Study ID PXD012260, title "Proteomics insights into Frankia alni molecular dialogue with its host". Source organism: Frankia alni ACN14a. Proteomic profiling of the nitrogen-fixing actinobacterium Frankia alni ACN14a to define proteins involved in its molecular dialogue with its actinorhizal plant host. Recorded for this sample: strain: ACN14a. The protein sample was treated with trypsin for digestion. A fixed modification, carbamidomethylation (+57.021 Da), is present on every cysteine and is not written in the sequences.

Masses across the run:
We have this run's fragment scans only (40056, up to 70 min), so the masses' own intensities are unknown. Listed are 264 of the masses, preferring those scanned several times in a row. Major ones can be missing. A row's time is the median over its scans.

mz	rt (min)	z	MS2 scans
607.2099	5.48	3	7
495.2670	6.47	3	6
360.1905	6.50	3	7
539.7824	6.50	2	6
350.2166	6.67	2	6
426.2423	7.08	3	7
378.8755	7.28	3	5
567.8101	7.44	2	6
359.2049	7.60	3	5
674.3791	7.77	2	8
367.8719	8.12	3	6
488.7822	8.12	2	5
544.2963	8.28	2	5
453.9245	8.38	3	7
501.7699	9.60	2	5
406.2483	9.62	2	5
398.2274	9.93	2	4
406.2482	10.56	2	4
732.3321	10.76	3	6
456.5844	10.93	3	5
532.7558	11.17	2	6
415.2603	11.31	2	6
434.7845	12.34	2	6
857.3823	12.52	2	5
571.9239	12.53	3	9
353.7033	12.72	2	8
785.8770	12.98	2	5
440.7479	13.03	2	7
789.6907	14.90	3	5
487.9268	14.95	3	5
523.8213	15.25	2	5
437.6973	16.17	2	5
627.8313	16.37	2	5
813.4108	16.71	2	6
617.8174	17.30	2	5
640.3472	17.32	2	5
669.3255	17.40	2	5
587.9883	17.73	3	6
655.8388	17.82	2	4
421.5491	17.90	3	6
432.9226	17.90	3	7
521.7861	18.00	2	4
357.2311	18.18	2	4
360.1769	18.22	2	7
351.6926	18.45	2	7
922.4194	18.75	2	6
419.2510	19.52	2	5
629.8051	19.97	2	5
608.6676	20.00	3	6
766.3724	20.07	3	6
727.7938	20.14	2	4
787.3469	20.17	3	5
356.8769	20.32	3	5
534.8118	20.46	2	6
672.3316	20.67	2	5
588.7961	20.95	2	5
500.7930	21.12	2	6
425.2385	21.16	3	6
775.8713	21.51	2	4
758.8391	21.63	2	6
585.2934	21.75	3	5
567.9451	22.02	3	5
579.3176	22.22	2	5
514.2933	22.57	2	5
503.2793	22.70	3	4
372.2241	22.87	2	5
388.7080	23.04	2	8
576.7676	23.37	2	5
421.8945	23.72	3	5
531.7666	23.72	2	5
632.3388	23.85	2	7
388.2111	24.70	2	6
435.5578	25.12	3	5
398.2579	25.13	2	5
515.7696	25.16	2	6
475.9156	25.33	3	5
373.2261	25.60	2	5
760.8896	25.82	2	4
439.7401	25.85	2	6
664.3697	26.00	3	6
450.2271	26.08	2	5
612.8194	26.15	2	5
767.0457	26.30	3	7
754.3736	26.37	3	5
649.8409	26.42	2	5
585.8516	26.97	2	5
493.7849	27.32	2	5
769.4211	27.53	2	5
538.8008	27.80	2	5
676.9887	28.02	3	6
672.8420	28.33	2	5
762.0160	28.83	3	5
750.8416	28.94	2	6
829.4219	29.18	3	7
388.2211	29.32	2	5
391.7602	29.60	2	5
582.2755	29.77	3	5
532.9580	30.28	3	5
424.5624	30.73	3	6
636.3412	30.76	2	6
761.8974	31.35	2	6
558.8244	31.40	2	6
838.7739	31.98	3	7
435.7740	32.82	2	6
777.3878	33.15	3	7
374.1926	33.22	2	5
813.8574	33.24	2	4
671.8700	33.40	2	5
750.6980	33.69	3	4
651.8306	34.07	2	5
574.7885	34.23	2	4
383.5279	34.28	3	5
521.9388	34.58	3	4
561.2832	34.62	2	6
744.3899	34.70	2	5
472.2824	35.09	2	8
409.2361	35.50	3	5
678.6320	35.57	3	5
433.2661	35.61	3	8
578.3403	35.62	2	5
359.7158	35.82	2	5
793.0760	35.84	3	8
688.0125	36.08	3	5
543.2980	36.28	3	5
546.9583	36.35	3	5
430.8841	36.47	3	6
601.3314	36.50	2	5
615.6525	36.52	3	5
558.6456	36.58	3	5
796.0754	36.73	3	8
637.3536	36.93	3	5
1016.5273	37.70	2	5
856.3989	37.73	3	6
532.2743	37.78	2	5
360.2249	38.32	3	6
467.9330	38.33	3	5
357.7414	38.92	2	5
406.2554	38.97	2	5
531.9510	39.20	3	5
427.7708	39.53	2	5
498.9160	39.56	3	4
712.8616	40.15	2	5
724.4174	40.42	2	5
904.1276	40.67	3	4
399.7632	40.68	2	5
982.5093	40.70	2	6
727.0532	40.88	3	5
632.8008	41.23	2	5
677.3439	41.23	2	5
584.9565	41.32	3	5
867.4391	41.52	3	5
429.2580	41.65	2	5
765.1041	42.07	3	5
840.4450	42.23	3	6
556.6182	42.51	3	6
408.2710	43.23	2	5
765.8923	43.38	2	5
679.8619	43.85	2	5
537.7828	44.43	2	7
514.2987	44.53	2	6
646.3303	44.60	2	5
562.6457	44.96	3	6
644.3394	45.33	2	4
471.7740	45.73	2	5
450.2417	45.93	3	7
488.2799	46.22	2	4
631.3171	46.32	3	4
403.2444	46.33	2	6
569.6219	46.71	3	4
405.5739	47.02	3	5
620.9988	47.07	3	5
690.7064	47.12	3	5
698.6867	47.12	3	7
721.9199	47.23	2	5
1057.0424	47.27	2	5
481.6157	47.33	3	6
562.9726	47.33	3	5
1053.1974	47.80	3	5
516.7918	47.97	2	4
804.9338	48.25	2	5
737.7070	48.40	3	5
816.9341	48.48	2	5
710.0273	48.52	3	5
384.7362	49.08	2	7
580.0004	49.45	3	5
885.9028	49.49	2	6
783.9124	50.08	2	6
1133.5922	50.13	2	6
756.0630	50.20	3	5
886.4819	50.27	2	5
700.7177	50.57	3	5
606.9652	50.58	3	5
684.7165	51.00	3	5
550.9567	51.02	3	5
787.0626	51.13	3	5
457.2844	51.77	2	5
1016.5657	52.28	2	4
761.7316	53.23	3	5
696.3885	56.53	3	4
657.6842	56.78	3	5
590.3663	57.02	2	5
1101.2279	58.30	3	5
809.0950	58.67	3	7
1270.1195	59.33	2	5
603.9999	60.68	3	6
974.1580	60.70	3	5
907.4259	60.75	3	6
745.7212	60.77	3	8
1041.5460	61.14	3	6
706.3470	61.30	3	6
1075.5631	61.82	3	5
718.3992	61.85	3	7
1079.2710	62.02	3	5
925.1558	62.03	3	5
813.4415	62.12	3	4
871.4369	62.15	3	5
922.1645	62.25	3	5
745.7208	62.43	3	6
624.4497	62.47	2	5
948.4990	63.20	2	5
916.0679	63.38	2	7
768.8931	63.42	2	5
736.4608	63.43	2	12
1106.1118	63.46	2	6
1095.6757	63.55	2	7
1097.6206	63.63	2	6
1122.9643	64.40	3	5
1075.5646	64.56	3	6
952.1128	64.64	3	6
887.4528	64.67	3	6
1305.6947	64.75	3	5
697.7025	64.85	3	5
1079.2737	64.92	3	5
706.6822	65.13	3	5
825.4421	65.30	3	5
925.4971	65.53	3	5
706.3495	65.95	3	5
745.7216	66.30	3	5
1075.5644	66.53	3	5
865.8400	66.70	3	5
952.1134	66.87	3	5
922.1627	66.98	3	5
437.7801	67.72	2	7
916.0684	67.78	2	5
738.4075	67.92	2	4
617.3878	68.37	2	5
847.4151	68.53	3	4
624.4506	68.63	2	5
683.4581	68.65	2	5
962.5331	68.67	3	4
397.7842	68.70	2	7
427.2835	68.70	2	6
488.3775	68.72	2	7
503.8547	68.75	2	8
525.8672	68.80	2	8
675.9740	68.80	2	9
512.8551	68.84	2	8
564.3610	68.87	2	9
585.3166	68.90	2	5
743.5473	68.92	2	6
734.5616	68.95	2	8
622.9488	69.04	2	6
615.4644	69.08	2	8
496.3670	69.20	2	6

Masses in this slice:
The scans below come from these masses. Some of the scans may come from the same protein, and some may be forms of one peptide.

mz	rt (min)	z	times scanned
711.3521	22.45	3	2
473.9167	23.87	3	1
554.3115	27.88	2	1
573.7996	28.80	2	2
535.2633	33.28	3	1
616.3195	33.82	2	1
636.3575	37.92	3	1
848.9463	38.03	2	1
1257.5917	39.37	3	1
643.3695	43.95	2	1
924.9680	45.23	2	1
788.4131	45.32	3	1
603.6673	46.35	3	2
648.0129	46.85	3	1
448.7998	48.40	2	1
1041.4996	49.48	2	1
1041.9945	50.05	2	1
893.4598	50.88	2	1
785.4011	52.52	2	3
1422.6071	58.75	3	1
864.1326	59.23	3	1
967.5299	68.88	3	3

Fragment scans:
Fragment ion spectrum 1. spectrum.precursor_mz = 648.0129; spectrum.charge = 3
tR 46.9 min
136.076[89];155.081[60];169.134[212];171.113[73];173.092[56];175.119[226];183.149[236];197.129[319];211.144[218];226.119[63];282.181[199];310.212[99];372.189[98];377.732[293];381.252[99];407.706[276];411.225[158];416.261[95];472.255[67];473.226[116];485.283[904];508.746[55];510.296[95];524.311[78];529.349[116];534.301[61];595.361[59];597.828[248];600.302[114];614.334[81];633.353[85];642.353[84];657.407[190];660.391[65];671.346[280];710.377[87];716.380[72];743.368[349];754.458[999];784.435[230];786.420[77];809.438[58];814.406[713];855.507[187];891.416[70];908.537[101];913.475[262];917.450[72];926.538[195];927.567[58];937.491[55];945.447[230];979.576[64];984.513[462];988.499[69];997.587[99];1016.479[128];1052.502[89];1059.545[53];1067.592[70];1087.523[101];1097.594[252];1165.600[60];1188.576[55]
Match: RLSDAAEAMAATPGALQLR
Confidence: near certain, 99%
Runners-up: none
Protein: Membrane protease subunit, stomatin/prohibitin homolog (FRAAL4044, Q0RII2)
Ion assignments: y7 = 754.458, b8 = 814.406, b7 = 743.368, y7^2+ = 377.732, b8^2+ = 407.706, b9 = 945.447, y1 = 175.119, y9 = 926.538, y6 = 657.407, y8 = 855.507, b10 = 1016.479, y4 = 529.349, b9^2+ = 473.226, b11 = 1087.523, y9-H2O = 908.537, y10 = 997.587, b7^2+ = 372.189, y3 = 416.261, b6 = 614.334, a9 = 917.450, b4 = 472.255, y10-H2O = 979.576, int(PGA) = 226.119, int(PG) = 155.081, int(AT) = 173.092, b10^2+ = 508.746, b12 = 1188.576
Probably mixed in: VPLAELADPVNR (2+), giving b2 = 197.129, b3 = 310.212, b4 = 381.252, y4 = 485.283, b5 = 510.296, y6 = 671.346, y7 = 784.435, b8 = 809.438, y8 = 913.475, y9 = 984.513, y10 = 1097.594

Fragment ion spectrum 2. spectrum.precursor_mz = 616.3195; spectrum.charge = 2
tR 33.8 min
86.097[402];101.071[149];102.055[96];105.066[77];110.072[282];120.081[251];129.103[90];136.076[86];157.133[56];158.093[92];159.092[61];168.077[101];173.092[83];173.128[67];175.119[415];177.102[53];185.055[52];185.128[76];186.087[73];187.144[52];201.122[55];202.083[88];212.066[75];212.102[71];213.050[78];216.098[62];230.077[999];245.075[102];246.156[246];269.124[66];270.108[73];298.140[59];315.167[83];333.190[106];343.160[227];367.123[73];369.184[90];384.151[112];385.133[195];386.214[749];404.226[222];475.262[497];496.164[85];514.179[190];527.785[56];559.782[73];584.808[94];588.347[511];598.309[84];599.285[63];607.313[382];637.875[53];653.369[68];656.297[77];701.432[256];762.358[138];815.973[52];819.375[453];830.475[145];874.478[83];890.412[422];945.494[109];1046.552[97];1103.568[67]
Match: QGTDELLAASAR
Confidence: near certain, 99%
Runners-up: none
Protein: Uncharacterized protein (FRAAL2890, Q0RLS0)
Ion assignments: y4-H2O = 386.214, y6 = 588.347, y5 = 475.262, y1 = 175.119, imm. L/I = 86.097, p-H2O^2+ = 607.313, y7 = 701.432, y2 = 246.156, y4 = 404.226, b4-NH3 = 385.133, b5-NH3 = 514.179, a1 = 101.071, y8 = 830.475, b4-H2O = 384.151, y9 = 945.494, y3 = 333.190, int(DE) = 245.075, b2-H2O = 168.077, y10 = 1046.552, imm. E = 102.055, a2 = 158.093, int(LA) = 185.128, b2 = 186.087, b3-NH3 = 270.108, y11 = 1103.568, b3-H2O = 269.124, int(LA-CO) = 157.133
Probably mixed in: DNIAGFGGDPNR (2+), giving b2 = 230.077, b3 = 343.160, y7 = 762.358, y8 = 819.375, y9 = 890.412

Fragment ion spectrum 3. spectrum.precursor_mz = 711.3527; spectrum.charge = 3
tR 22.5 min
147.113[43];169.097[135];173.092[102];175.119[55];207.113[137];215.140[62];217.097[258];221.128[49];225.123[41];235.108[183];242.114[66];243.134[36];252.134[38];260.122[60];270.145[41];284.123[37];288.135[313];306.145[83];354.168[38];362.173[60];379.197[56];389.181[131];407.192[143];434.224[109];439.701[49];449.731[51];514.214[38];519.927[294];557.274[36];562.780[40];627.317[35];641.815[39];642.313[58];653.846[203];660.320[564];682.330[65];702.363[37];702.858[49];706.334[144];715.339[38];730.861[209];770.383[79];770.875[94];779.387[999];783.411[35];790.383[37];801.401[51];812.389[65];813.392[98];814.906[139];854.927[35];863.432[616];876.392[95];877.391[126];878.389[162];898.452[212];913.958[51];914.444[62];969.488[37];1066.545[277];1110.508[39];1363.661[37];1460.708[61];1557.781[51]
Match: FSATPAPPPRPHTDPESAEK
Confidence: near certain, 99%
Runners-up: none
Protein: Alpha-methylacyl-CoA racemase (2-methylacyl-CoA racemase) (FRAAL3468, Q0RK47)
Ion assignments: y14^2+ = 779.387, y16^2+ = 863.432, y6 = 660.320, b3-H2O = 288.135, b2-H2O = 217.097, y13^2+ = 730.861, b2 = 235.108, b4 = 407.192, y15^2+ = 814.906, a2 = 207.113, int(PA) = 169.097, b4-H2O = 389.181, y4 = 434.224, int(AT) = 173.092, y8 = 876.392, y14-NH3^2+ = 770.875, b3 = 306.145, y14-H2O^2+ = 770.383, int(SAT-H2O) = 242.114, y12^2+ = 682.330, y13 = 1460.708, int(SAT) = 260.122, y6-H2O = 642.313, a4 = 379.197, y17^2+ = 913.958, y1 = 147.113, int(ATP) = 270.145, y10 = 1110.508, int(PESAE) = 514.214, int(ATP-H2O) = 252.134, y12 = 1363.661, b6-H2O = 557.274, y16-NH3^2+ = 854.927

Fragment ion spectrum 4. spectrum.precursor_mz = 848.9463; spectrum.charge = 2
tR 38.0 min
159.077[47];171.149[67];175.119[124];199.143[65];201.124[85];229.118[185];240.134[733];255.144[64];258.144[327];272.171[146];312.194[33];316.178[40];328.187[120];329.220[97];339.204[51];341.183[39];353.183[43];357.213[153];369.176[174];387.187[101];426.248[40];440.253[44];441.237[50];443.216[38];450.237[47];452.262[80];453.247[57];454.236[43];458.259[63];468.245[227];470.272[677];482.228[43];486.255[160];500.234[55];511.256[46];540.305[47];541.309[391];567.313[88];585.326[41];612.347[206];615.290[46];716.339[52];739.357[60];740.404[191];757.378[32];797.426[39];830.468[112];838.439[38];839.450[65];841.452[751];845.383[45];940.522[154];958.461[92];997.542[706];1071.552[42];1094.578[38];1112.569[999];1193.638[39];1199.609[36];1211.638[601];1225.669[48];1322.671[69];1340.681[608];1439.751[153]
Match: GTVVEVDGVTQAAPTPR
Confidence: near certain, 99%
Runners-up: none
Protein: Alpha-methylacyl-CoA racemase (2-methylacyl-CoA racemase) (FRAAL3468, Q0RK47)
Ion assignments: y11 = 1112.569, y8 = 841.452, b3-H2O = 240.134, y10 = 997.542, y4 = 470.272, y13 = 1340.681, y12 = 1211.638, y5 = 541.309, b3 = 258.144, b5-H2O = 468.245, y6 = 612.347, y7 = 740.404, int(VE) = 229.118, b5 = 486.255, y9 = 940.522, y14 = 1439.751, b4 = 357.213, y2 = 272.171, y1 = 175.119, int(VVE) = 328.187, a4 = 329.220, b6-H2O = 567.313, int(TV) = 201.124, y4-H2O = 452.262, y13-H2O = 1322.671, int(VV-CO) = 171.149, int(VV) = 199.143, y2-NH3 = 255.144, a5 = 458.259, b8-H2O = 739.357, y4-NH3 = 453.247, b4-H2O = 339.204, b2 = 159.077, b6 = 585.326, y12-H2O = 1193.638, int(AAPT) = 341.183, int(VEVD) = 443.216, b8 = 757.378

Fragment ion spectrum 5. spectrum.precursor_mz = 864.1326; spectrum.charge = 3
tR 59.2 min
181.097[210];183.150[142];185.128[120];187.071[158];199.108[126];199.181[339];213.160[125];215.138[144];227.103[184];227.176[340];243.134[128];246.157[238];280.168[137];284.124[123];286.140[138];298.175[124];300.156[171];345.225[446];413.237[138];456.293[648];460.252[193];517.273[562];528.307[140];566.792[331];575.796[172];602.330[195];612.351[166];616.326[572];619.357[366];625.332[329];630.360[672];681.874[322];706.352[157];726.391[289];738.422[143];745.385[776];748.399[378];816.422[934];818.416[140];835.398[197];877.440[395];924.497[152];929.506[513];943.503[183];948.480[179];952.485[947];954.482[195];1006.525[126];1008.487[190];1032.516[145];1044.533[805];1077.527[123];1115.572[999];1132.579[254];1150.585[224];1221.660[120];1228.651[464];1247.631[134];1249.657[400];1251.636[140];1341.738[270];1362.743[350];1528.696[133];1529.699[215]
Match: ARIEAAGGPEPTVLLADLADLGDVAR
Confidence: near certain, 99%
Runners-up: none
Protein: Uncharacterized protein (FRAAL2890, Q0RLS0)
Ion assignments: y11 = 1115.572, b10 = 952.485, y8 = 816.422, y10 = 1044.533, y7 = 745.385, y6 = 630.360, b13-H2O^2+ = 616.326, y5 = 517.273, y9 = 929.506, y12 = 1228.651, y3 = 345.225, b13 = 1249.657, b14 = 1362.743, int(LL) = 227.176, int(LL-CO) = 199.181, b12-H2O^2+ = 566.792, b13^2+ = 625.332, b14^2+ = 681.874, b8 = 726.391, y13 = 1341.738, b12-H2O = 1132.579, y2 = 246.157, b12 = 1150.585, int(PT-H2O) = 181.097, y4 = 460.252, int(PE) = 227.103, b12^2+ = 575.796, int(LAD) = 300.156, b6 = 612.351, int(AD) = 187.071, y18-NH3^2+ = 924.497, b11-NH3 = 1032.516, int(IE-CO) = 215.138, b15^2+ = 738.422, int(DLG) = 286.140, int(LLAD) = 413.237, int(PTV-H2O) = 280.168, int(IE) = 243.134, int(PT) = 199.108, int(VL) = 213.160, int(PTV) = 298.175, int(GPE) = 284.124, int(LA) = 185.128, a13 = 1221.660

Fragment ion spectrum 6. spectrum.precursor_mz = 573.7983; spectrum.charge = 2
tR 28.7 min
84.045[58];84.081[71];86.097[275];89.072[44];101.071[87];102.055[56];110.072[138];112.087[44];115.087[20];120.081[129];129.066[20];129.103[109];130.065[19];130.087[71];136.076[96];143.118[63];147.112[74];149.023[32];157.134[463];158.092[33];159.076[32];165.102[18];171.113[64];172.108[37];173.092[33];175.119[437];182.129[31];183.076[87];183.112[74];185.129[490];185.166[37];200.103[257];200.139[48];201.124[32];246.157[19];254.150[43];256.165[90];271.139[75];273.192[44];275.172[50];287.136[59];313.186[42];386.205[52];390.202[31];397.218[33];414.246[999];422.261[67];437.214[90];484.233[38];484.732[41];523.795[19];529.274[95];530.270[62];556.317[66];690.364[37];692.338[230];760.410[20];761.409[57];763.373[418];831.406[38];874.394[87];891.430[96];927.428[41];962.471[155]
Match: ALAQAYDPAAR
Confidence: near certain, 99%
Runners-up: none
Protein: Uncharacterized protein (FRAAL2890, Q0RLS0)
Ion assignments: y4 = 414.246, b2 = 185.129, a2 = 157.134, y1 = 175.119, y7 = 763.373, imm. L/I = 86.097, int(AQ) = 200.103, y6 = 692.338, y9 = 962.471, y8 = 891.430, imm. Y = 136.076, y5 = 529.274, y8-H2O^2+ = 437.214, b3 = 256.165, imm. Q = 101.071, int(AQA) = 271.139, imm. Q-NH3 = 84.045, imm. R-NH3 = 112.087, int(LAQ) = 313.186, int(AQ-CO) = 172.108, y1-NH3 = 158.092, y4-NH3 = 397.218, y2 = 246.157

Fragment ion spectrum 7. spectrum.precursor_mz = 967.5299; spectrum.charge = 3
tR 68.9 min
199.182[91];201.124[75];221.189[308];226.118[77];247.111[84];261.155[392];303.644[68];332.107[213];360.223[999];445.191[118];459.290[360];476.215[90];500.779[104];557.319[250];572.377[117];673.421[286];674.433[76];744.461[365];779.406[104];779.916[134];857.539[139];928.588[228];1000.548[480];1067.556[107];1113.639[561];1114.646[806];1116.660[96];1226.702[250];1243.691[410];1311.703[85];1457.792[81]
Match: unassigned
Seems to contain ions of: VM[Oxidation]QTSKPLVIISEDVEGEALATLVVNK (3+), giving b2 = 247.111, y2 = 261.155, y3 = 360.223, y4 = 459.290, b4 = 476.215, y5 = 572.377, y6 = 673.421, y7 = 744.461, y8 = 857.539, y9 = 928.588, b9 = 1000.548, b10 = 1113.639, y11 = 1114.646, y12 = 1243.691, y14 = 1457.792

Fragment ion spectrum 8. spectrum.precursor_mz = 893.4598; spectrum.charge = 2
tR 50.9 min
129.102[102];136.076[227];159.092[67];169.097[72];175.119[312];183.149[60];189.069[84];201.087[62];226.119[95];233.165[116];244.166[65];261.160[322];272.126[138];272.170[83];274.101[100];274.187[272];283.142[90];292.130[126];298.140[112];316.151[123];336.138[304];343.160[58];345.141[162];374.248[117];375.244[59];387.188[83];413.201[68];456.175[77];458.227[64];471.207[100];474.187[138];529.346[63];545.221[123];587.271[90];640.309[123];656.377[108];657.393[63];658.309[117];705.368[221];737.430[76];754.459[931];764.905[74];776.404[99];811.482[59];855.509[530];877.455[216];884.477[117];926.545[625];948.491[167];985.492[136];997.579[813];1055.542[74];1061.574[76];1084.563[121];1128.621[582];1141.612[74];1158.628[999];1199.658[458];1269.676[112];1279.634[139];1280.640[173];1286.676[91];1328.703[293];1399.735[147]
Compared with scan 1, the neutral mass is about 156.11 Da lighter. The peaks in common include scan 1's y1, y4, y7, y8, y9 and y10. Shifted by that mass: that scan's b4 to 316.151 (b3 here), b6 to 458.227 (b5 here), b7 to 587.271 (b6 here), b8 to 658.309 (b7 here).
Match: LSDAAEAMAATPGALQLR
Confidence: near certain, 99%
Runners-up: none
Protein: Membrane protease subunit, stomatin/prohibitin homolog (FRAAL4044, Q0RII2)
Ion assignments: y7 = 754.459, y10 = 997.579, y9 = 926.545, y11 = 1128.621, y8 = 855.509, y12 = 1199.658, y1 = 175.119, y13 = 1328.703, int(SDAA) = 345.141, y14 = 1399.735, int(AAE) = 272.126, b3 = 316.151, b7 = 658.309, b3-H2O = 298.140, int(SDA) = 274.101, int(PGA) = 226.119, b6 = 587.271, b4 = 387.188, y7-NH3 = 737.430, b5 = 458.227, y4 = 529.346, int(AE) = 201.087, int(AAEA) = 343.160

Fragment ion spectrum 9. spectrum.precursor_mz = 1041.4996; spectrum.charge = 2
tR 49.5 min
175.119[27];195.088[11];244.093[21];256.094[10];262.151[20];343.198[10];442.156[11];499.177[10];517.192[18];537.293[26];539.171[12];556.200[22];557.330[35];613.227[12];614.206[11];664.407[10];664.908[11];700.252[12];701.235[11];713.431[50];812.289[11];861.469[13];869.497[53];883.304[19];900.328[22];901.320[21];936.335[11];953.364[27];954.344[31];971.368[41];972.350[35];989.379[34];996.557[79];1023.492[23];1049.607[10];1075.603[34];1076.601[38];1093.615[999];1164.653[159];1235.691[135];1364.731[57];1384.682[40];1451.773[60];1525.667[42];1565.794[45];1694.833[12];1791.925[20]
Match: GSEGGENSEAAPPWRPVGATL
Confidence: near certain, 99%
Runners-up: none
Protein: DNA binding protein (FRAAL4597, Q0RGZ6)
Ion assignments: y10 = 1093.615, y11 = 1164.653, y12 = 1235.691, y9 = 996.557, y14 = 1451.773, y13 = 1364.731, y7 = 713.431, y15 = 1565.794, b15 = 1525.667, b11-H2O = 971.368, y10-H2O isotope = 1076.601, b11-NH3 = 972.350, y6 = 557.330, y10-H2O = 1075.603, b11 = 989.379, int(PPWR) = 537.293, b10-H2O = 900.328, int(EN) = 244.093, b10-NH3 = 901.320, b6 = 517.192, b7-H2O = 613.227, b8-H2O = 700.252, b7-NH3 = 614.206, b8-NH3 = 701.235, y4-H2O = 343.198, b6-H2O = 499.177, b3-H2O = 256.094

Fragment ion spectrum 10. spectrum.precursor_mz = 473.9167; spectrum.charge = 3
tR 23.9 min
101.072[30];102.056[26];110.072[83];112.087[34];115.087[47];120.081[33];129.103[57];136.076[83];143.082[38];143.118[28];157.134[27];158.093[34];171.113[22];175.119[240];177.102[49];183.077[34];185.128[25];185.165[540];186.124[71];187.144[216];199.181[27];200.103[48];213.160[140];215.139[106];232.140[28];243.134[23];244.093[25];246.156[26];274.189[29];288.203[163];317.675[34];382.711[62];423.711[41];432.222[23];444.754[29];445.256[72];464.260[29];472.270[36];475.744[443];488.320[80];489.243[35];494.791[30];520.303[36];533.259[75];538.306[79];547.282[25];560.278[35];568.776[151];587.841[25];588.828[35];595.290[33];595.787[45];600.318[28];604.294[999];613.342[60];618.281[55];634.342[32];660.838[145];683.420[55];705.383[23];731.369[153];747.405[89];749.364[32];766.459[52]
Match: VIAADGEFQASRR
Confidence: near certain, 99%
Runners-up: none
Protein: Membrane protease subunit, stomatin/prohibitin homolog (FRAAL4044, Q0RII2)
Ion assignments: y11^2+ = 604.294, a2 = 185.165, y8^2+ = 475.744, y1 = 175.119, y10^2+ = 568.776, y12^2+ = 660.838, b2 = 213.160, y9^2+ = 533.259, y6^2+ = 382.711, int(QA) = 200.103, int(AA-CO) = 115.087, y11-NH3^2+ = 595.787, int(AA) = 143.082, imm. R-NH3 = 112.087, y1-NH3 = 158.093, y11-H2O^2+ = 595.290, imm. F = 120.081, imm. Q = 101.072, y5-NH3 = 600.318, int(IA-CO) = 157.134, imm. E = 102.056, int(IA) = 185.128, int(ADG) = 244.093

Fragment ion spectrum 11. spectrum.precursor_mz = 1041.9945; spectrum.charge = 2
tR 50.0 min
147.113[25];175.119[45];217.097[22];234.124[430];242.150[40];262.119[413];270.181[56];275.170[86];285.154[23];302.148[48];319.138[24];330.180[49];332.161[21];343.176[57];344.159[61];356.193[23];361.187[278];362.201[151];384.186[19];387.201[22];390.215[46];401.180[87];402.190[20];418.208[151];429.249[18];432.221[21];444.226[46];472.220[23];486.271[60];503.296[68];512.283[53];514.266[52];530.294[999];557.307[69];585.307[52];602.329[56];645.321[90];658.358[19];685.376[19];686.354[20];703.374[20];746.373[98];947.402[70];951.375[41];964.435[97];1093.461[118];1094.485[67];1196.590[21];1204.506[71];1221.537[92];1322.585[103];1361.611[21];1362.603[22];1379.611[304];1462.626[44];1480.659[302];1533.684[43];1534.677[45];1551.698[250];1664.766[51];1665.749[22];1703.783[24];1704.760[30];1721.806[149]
Match: not identified

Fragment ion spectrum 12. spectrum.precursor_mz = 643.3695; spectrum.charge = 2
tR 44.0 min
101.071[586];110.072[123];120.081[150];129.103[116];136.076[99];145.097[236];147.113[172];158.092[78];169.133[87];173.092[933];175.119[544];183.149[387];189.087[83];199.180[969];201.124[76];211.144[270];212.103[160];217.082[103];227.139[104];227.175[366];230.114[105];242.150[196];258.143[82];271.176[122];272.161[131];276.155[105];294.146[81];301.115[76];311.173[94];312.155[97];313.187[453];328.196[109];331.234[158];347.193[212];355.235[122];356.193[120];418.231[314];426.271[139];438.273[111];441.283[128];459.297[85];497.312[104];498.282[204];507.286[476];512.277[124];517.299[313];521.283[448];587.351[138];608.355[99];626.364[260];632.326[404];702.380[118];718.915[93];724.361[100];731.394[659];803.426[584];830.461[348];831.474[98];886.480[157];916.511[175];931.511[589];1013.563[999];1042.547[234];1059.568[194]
Match: LLQTVVDVAAEK
Confidence: near certain, 99%
Runners-up: none
Protein: Membrane protease subunit, stomatin/prohibitin homolog (FRAAL4044, Q0RII2)
Ion assignments: a2 = 199.180, y7 = 731.394, y9 = 931.511, imm. Q = 101.071, y10-H2O^2+ = 521.283, y6 = 632.326, b2 = 227.175, y8 = 830.461, y4 = 418.231, y5 = 517.299, y10-NH3 = 1042.547, y3 = 347.193, int(VAA) = 242.150, y10 = 1059.568, y1 = 147.113, b3 = 355.235, y1-H2O = 129.103, b4-H2O = 438.273, y2 = 276.155, y2-H2O = 258.143
Probably mixed in: TAVPLTDEVIAR (2+), giving b2 = 173.092, y1 = 175.119, b3 = 272.161, y5 = 587.351, y6 = 702.380, y7 = 803.426, y8 = 916.511, y9 = 1013.563

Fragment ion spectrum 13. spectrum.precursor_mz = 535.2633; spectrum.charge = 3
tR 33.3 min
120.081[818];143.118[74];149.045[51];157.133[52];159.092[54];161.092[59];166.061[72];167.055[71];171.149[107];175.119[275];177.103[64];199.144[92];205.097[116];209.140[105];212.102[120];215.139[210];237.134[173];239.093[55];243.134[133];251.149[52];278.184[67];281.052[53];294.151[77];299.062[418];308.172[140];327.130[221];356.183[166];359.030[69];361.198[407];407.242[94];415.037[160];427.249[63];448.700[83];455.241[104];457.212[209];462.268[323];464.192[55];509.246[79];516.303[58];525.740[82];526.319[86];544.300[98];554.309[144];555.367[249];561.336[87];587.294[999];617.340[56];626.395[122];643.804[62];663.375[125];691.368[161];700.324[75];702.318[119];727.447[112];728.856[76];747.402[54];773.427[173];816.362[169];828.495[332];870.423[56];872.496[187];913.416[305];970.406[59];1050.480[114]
Match: FGLHVHPNDPEWR
Confidence: near certain, 99%
Runners-up: none
Protein: DNA binding protein (FRAAL4597, Q0RGZ6)
Ion assignments: y4 = 587.294, imm. F = 120.081, y2 = 361.198, y7 = 913.416, y1 = 175.119, int(PND) = 327.130, y7^2+ = 457.212, int(HV) = 237.134, y6 = 816.362, b6 = 691.368, b5 = 554.309, int(GLH) = 308.172, a6 = 663.375, int(PN) = 212.102, y5 = 702.318, b2 = 205.097, y8 = 1050.480, int(HV-CO) = 209.140, b4 = 455.241, int(GLHV) = 407.242, y7-NH3^2+ = 448.700, y8^2+ = 525.740, b9^2+ = 509.246, y4^2+ = 294.151, y12^2+ = 728.856, a2 = 177.103, y10^2+ = 643.804, int(HPND) = 464.192, imm. W = 159.092, int(LH) = 251.149

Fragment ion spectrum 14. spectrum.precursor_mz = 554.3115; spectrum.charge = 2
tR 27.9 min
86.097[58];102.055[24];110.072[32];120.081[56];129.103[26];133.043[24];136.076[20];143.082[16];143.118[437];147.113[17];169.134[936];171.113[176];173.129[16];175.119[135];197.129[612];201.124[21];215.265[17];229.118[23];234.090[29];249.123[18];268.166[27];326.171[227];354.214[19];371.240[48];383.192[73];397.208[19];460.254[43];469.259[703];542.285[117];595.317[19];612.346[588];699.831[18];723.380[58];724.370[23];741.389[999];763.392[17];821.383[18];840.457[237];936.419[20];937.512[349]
Match: AVPVEGPSPVR
Confidence: near certain, 99%
Runners-up: none
Protein: Acyl-CoA carboxylase subunit epsilon (FRAAL1211, Q0RRE7)
Ion assignments: y7 = 741.389, int(VP-CO) = 169.134, y9^2+ = 469.259, int(VP) = 197.129, y6 = 612.346, a2 = 143.118, y9 = 937.512, y8 = 840.457, int(PVE) = 326.171, b2 = 171.113, y1 = 175.119, int(PVEG) = 383.192, y7-H2O = 723.380, y3 = 371.240, y9-H2O^2+ = 460.254, b3 = 268.166, imm. E = 102.055, int(VE) = 229.118, int(VE-CO) = 201.124, y6-NH3 = 595.317, y3-NH3 = 354.214

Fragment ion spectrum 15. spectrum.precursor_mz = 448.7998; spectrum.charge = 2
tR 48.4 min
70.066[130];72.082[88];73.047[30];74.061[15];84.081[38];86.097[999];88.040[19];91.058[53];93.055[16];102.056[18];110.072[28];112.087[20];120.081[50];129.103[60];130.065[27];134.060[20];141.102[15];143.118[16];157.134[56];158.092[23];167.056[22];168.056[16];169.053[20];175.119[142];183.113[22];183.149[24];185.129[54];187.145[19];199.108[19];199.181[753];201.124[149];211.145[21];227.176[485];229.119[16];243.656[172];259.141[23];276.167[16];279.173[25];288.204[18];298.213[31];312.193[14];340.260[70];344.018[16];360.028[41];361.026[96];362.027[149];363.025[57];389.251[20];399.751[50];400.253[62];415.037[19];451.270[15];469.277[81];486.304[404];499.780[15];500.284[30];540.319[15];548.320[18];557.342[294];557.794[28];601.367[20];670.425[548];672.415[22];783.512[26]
Match: LLLAPLTR
Confidence: near certain, 99%
Runners-up: none
Protein: Uncharacterized protein (FRAAL2890, Q0RLS0)
Ion assignments: imm. L/I = 86.097, a2 = 199.181, y6 = 670.425, b2 = 227.176, y4 = 486.304, y5 = 557.342, y4^2+ = 243.656, y1 = 175.119, imm. P = 70.066, y4-NH3 = 469.277, b3 = 340.260, int(LA-CO) = 157.134, int(LA) = 185.129, int(LLA) = 298.213, y7 = 783.512, y5^2+ = 279.173, int(PL-CO) = 183.149, y2-NH3 = 259.141, y1-NH3 = 158.092, int(PL) = 211.145, y3 = 389.251, imm. R-NH3 = 112.087, y2 = 276.167, imm. T = 74.061, y5-NH3 = 540.319, int(PLT) = 312.193

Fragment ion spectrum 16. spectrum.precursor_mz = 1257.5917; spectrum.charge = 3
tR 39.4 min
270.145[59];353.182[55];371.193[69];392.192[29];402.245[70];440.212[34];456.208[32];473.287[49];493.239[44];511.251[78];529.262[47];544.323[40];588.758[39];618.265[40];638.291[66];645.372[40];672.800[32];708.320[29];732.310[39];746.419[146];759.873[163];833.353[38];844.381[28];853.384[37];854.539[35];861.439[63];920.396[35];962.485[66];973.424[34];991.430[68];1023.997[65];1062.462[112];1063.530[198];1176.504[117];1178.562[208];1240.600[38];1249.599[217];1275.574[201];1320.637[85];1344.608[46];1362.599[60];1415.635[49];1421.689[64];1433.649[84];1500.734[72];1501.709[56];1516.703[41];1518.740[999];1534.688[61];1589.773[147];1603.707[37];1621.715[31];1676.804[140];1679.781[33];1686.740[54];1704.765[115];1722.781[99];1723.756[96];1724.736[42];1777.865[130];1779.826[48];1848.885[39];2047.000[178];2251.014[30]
Match: FFDHANTSAANVSATSTPTATSAPTAADTTDTTAAGAVR picked at isotope +2
Confidence: near certain, 99%
Runners-up: none
Protein: Membrane protease subunit, stomatin/prohibitin homolog (FRAAL4044, Q0RII2)
Ion assignments: y16 = 1518.740, y13 = 1249.599, y12 = 1178.562, b12 = 1275.574, y11 = 1063.530, y22 = 2047.000, y16^2+ = 759.873, y17 = 1589.773, y8 = 746.419, y18 = 1676.804, y19 = 1777.865, b11 = 1176.504, b17-H2O = 1704.765, b10 = 1062.462, b17 = 1722.781, y14 = 1320.637, b14 = 1433.649, y16-H2O = 1500.734, y4 = 402.245, int(TPTA) = 371.193, b9 = 991.430, y10 = 962.485, b12^2+ = 638.291, y22^2+ = 1023.997, y15 = 1421.689, y9 = 861.439, b15 = 1534.688, b13 = 1362.599, int(PTA) = 270.145, y16-NH3 = 1501.709, y5 = 473.287, b14-H2O = 1415.635, int(PTATSA) = 529.262, b13-H2O = 1344.608, b15-H2O = 1516.703, y6 = 544.323, y7 = 645.372, b5 = 618.265, y20 = 1848.885, b6 = 732.310, b11^2+ = 588.758, b7 = 833.353, b17-NH3^2+ = 853.384, b16-H2O = 1603.707, b8 = 920.396, b9-H2O = 973.424, b13-H2O^2+ = 672.800, int(PTAAD) = 456.208, b16 = 1621.715, b23 = 2251.014, b14-H2O^2+ = 708.320

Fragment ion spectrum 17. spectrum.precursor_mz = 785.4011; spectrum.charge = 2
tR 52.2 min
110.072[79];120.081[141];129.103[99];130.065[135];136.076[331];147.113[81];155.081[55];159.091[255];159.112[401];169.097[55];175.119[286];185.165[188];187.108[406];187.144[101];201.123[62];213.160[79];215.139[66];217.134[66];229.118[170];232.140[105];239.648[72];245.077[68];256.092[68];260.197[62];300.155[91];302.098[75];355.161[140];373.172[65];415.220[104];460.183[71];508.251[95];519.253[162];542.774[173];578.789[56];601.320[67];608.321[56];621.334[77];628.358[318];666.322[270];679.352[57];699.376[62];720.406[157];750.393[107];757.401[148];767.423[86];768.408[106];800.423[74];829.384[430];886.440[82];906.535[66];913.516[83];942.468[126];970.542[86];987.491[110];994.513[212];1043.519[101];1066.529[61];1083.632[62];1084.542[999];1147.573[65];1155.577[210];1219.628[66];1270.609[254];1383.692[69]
Match: SVIDAPTEEPWGLR
Confidence: near certain, 99%
Runners-up: none
Protein: Membrane protease subunit, stomatin/prohibitin homolog (FRAAL4044, Q0RII2)
Ion assignments: y9 = 1084.542, b2 = 187.108, a2 = 159.112, y5 = 628.358, y1 = 175.119, imm. W = 159.091, y11 = 1270.609, y10 = 1155.577, int(VI-CO) = 185.165, y9^2+ = 542.774, int(ID) = 229.118, y6 = 757.401, y8 = 987.491, b4 = 415.220, int(IDA) = 300.155, y7 = 886.440, int(VI) = 213.160, y12 = 1383.692, int(ID-CO) = 201.123, y9-H2O = 1066.529, b2-H2O = 169.097

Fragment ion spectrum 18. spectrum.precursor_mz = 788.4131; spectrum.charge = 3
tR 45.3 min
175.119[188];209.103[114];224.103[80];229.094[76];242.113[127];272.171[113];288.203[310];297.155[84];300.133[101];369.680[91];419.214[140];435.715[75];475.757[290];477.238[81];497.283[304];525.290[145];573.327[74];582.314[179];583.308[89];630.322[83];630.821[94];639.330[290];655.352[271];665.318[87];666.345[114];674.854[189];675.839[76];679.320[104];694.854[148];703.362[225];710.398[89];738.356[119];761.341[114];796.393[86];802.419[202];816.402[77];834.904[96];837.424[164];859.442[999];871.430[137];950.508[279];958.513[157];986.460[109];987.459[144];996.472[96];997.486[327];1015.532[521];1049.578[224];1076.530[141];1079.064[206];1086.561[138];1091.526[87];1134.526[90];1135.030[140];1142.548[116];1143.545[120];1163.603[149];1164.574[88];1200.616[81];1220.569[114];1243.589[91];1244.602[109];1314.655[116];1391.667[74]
Match: HTDRLDVLVNNAGVGFGTPGAPR
Confidence: near certain, 99%
Runners-up: none
Protein: Uncharacterized protein (FRAAL2890, Q0RLS0)
Ion assignments: y9 = 859.442, y11 = 1015.532, y5 = 497.283, b11^2+ = 639.330, b8^2+ = 475.757, b8 = 950.508, y7 = 655.352, b13^2+ = 703.362, b9 = 1049.578, y8 = 802.419, b12^2+ = 674.854, y1 = 175.119, b10^2+ = 582.314, b7 = 837.424, y10 = 958.513, b10 = 1163.603, b13-NH3^2+ = 694.854, b9^2+ = 525.290, b7^2+ = 419.214, y12 = 1086.561, b6 = 738.356, y14 = 1314.655, b12-NH3^2+ = 666.345, y2 = 272.171, b11-NH3^2+ = 630.821, b6^2+ = 369.680, b11-H2O^2+ = 630.322, y13 = 1200.616, int(NN) = 229.094

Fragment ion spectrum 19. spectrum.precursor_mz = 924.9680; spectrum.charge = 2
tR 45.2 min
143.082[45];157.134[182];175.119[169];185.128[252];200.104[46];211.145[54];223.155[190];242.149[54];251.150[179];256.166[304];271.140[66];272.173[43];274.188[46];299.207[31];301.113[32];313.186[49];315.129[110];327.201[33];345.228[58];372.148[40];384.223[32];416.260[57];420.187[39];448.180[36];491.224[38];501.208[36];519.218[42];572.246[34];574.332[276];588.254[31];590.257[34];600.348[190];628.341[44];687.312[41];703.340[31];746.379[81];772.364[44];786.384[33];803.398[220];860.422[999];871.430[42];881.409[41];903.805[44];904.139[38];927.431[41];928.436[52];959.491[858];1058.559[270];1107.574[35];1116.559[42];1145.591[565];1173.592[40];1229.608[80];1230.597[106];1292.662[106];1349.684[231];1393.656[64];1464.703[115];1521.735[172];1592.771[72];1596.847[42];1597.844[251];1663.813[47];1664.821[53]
Match: unidentified
Seems to contain ions of: AIAAGDGFSVVGGGDSAAAVR (2+), giving y1 = 175.119, b2 = 185.128, b3 = 256.166, y2 = 274.188, b4 = 327.201, b5 = 384.223, y4 = 416.260, y6 = 574.332, b8 = 703.340, y8 = 746.379, y9 = 803.398, y10 = 860.422, y11 = 959.491, y12 = 1058.559, y13 = 1145.591, y14 = 1292.662, y15 = 1349.684, y16 = 1464.703, y17 = 1521.735, y18 = 1592.771, y19 = 1663.813

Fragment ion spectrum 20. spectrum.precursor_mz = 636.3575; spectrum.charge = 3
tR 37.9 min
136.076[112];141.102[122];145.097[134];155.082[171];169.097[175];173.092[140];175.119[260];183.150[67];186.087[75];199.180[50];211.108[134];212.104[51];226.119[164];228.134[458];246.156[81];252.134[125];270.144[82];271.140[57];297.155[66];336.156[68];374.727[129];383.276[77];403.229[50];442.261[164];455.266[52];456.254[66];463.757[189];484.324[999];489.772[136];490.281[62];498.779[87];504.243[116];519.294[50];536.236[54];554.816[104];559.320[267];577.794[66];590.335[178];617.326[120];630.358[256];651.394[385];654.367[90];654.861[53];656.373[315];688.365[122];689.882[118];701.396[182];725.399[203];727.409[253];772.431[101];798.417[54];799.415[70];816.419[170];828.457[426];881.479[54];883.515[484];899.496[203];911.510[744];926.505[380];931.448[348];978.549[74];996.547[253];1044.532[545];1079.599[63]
Match: LIRPGGGPYPATAGDPVLR
Confidence: near certain, 99%
Runners-up: none
Protein: Alpha-methylacyl-CoA racemase (2-methylacyl-CoA racemase) (FRAAL3468, Q0RK47)
Ion assignments: y4 = 484.324, b9 = 911.510, a9 = 883.515, y8 = 828.457, b7 = 651.394, y6 = 656.373, y1 = 175.119, y7 = 727.409, y10 = 996.547, y9 = 899.496, int(PA) = 169.097, int(PG) = 155.082, int(AT) = 173.092, y10-H2O^2+ = 489.772, int(AT-CO) = 145.097, b8^2+ = 374.727, int(PAT-H2O) = 252.134, int(PA-CO) = 141.102, imm. Y = 136.076, y10^2+ = 498.779, int(PAT) = 270.144, b3 = 383.276, b9^2+ = 456.254, b11 = 1079.599, y9-H2O = 881.479, b14^2+ = 654.861, int(PGG) = 212.104, a2 = 199.180

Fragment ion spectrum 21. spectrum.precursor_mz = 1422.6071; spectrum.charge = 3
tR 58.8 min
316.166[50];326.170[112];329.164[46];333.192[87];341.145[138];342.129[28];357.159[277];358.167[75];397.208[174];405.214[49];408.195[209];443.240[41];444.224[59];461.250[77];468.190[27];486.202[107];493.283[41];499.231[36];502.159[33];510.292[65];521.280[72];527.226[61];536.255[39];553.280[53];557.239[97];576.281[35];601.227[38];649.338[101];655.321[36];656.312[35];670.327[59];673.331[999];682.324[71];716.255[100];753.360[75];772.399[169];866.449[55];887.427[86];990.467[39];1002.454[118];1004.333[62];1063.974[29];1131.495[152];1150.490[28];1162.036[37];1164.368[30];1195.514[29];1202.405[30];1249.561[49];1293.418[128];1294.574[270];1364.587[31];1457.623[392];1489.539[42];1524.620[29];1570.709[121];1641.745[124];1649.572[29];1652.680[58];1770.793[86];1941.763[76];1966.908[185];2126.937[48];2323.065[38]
Match: unknown

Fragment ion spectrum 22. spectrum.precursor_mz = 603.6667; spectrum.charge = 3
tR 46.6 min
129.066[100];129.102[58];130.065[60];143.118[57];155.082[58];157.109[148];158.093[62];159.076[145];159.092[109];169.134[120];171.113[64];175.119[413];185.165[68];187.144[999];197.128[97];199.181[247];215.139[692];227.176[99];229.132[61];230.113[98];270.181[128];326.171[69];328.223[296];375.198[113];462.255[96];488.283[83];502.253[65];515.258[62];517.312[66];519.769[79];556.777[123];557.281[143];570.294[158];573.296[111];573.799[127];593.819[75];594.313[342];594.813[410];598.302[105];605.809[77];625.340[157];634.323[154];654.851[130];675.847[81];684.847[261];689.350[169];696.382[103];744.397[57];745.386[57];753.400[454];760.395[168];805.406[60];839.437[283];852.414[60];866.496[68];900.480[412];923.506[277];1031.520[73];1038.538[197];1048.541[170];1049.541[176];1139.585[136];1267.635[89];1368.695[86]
Match: TILITGATDGLGAHLAER
Confidence: near certain, 99%
Runners-up: none
Protein: Uncharacterized protein (FRAAL2890, Q0RLS0)
Ion assignments: a2 = 187.144, b2 = 215.139, y7 = 753.400, y1 = 175.119, b3 = 328.223, y9 = 923.506, y14^2+ = 684.847, int(IL-CO) = 199.181, y10 = 1038.538, y11^2+ = 570.294, y5 = 625.340, y13^2+ = 634.323, y1-H2O = 157.109, int(TG) = 159.076, y11 = 1139.585, y3 = 375.198, y6 = 696.382, int(GA) = 129.066, int(IL) = 227.176, int(TGA) = 230.113, b2-H2O = 197.128, y9^2+ = 462.255, y13 = 1267.635, y14 = 1368.695, y4 = 488.283, y14-H2O^2+ = 675.847, y10^2+ = 519.769, y12^2+ = 605.809, y8 = 866.496, int(GL) = 171.113, y1-NH3 = 158.093, int(GL-CO) = 143.118

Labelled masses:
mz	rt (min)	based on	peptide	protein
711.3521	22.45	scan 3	FSATPAPPPRPHTDPESAEK	Alpha-methylacyl-CoA racemase (2-methylacyl-CoA racemase) (Q0RK47)
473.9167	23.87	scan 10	VIAADGEFQASRR	Membrane protease subunit, stomatin/prohibitin homolog (Q0RII2)
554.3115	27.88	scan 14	AVPVEGPSPVR	Acyl-CoA carboxylase subunit epsilon (Q0RRE7)
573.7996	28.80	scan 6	ALAQAYDPAAR	Uncharacterized protein (Q0RLS0)
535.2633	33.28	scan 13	FGLHVHPNDPEWR	DNA binding protein (Q0RGZ6)
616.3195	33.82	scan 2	QGTDELLAASAR	Uncharacterized protein (Q0RLS0)
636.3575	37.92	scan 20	LIRPGGGPYPATAGDPVLR	Alpha-methylacyl-CoA racemase (2-methylacyl-CoA racemase) (Q0RK47)
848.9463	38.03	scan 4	GTVVEVDGVTQAAPTPR	Alpha-methylacyl-CoA racemase (2-methylacyl-CoA racemase) (Q0RK47)
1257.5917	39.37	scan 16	FFDHANTSAANVSATSTPTATSAPTAADTTDTTAAGAVR picked at isotope +2	Membrane protease subunit, stomatin/prohibitin homolog (Q0RII2)
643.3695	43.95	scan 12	LLQTVVDVAAEK	Membrane protease subunit, stomatin/prohibitin homolog (Q0RII2)
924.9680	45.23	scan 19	unlabelled	-
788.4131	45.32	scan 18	HTDRLDVLVNNAGVGFGTPGAPR	Uncharacterized protein (Q0RLS0)
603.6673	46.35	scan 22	TILITGATDGLGAHLAER	Uncharacterized protein (Q0RLS0)
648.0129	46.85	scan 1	RLSDAAEAMAATPGALQLR	Membrane protease subunit, stomatin/prohibitin homolog (Q0RII2)
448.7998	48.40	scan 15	LLLAPLTR	Uncharacterized protein (Q0RLS0)
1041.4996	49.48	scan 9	GSEGGENSEAAPPWRPVGATL	DNA binding protein (Q0RGZ6)
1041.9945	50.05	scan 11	unlabelled	-
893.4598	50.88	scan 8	LSDAAEAMAATPGALQLR	Membrane protease subunit, stomatin/prohibitin homolog (Q0RII2)
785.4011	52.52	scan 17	SVIDAPTEEPWGLR	Membrane protease subunit, stomatin/prohibitin homolog (Q0RII2)
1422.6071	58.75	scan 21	unlabelled	-
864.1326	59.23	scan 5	ARIEAAGGPEPTVLLADLADLGDVAR	Uncharacterized protein (Q0RLS0)
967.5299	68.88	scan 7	unlabelled	-

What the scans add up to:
- Scans 1, 8, 10, 12, 16 and 17: 6 peptides of Membrane protease subunit, stomatin/prohibitin homolog (FRAAL4044, Q0RII2). These scans cover residues 144-157, 190-232 and 247-285 of its 326 residues.
- Scans 2, 5, 6, 15, 18 and 22: 6 peptides of Uncharacterized protein (FRAAL2890, Q0RLS0). These scans cover residues 5-22, 45-70, 78-100, 124-131, 247-257 and 262-273 of its 274 residues.
- Scans 3, 4 and 20: 3 peptides of Alpha-methylacyl-CoA racemase (2-methylacyl-CoA racemase) (FRAAL3468, Q0RK47). These scans cover residues 39-57 and 321-357 of its 365 residues.
- Scans 9 and 13: 2 peptides of DNA binding protein (FRAAL4597, Q0RGZ6). These scans cover residues 79-91 and 212-232 of its 232 residues.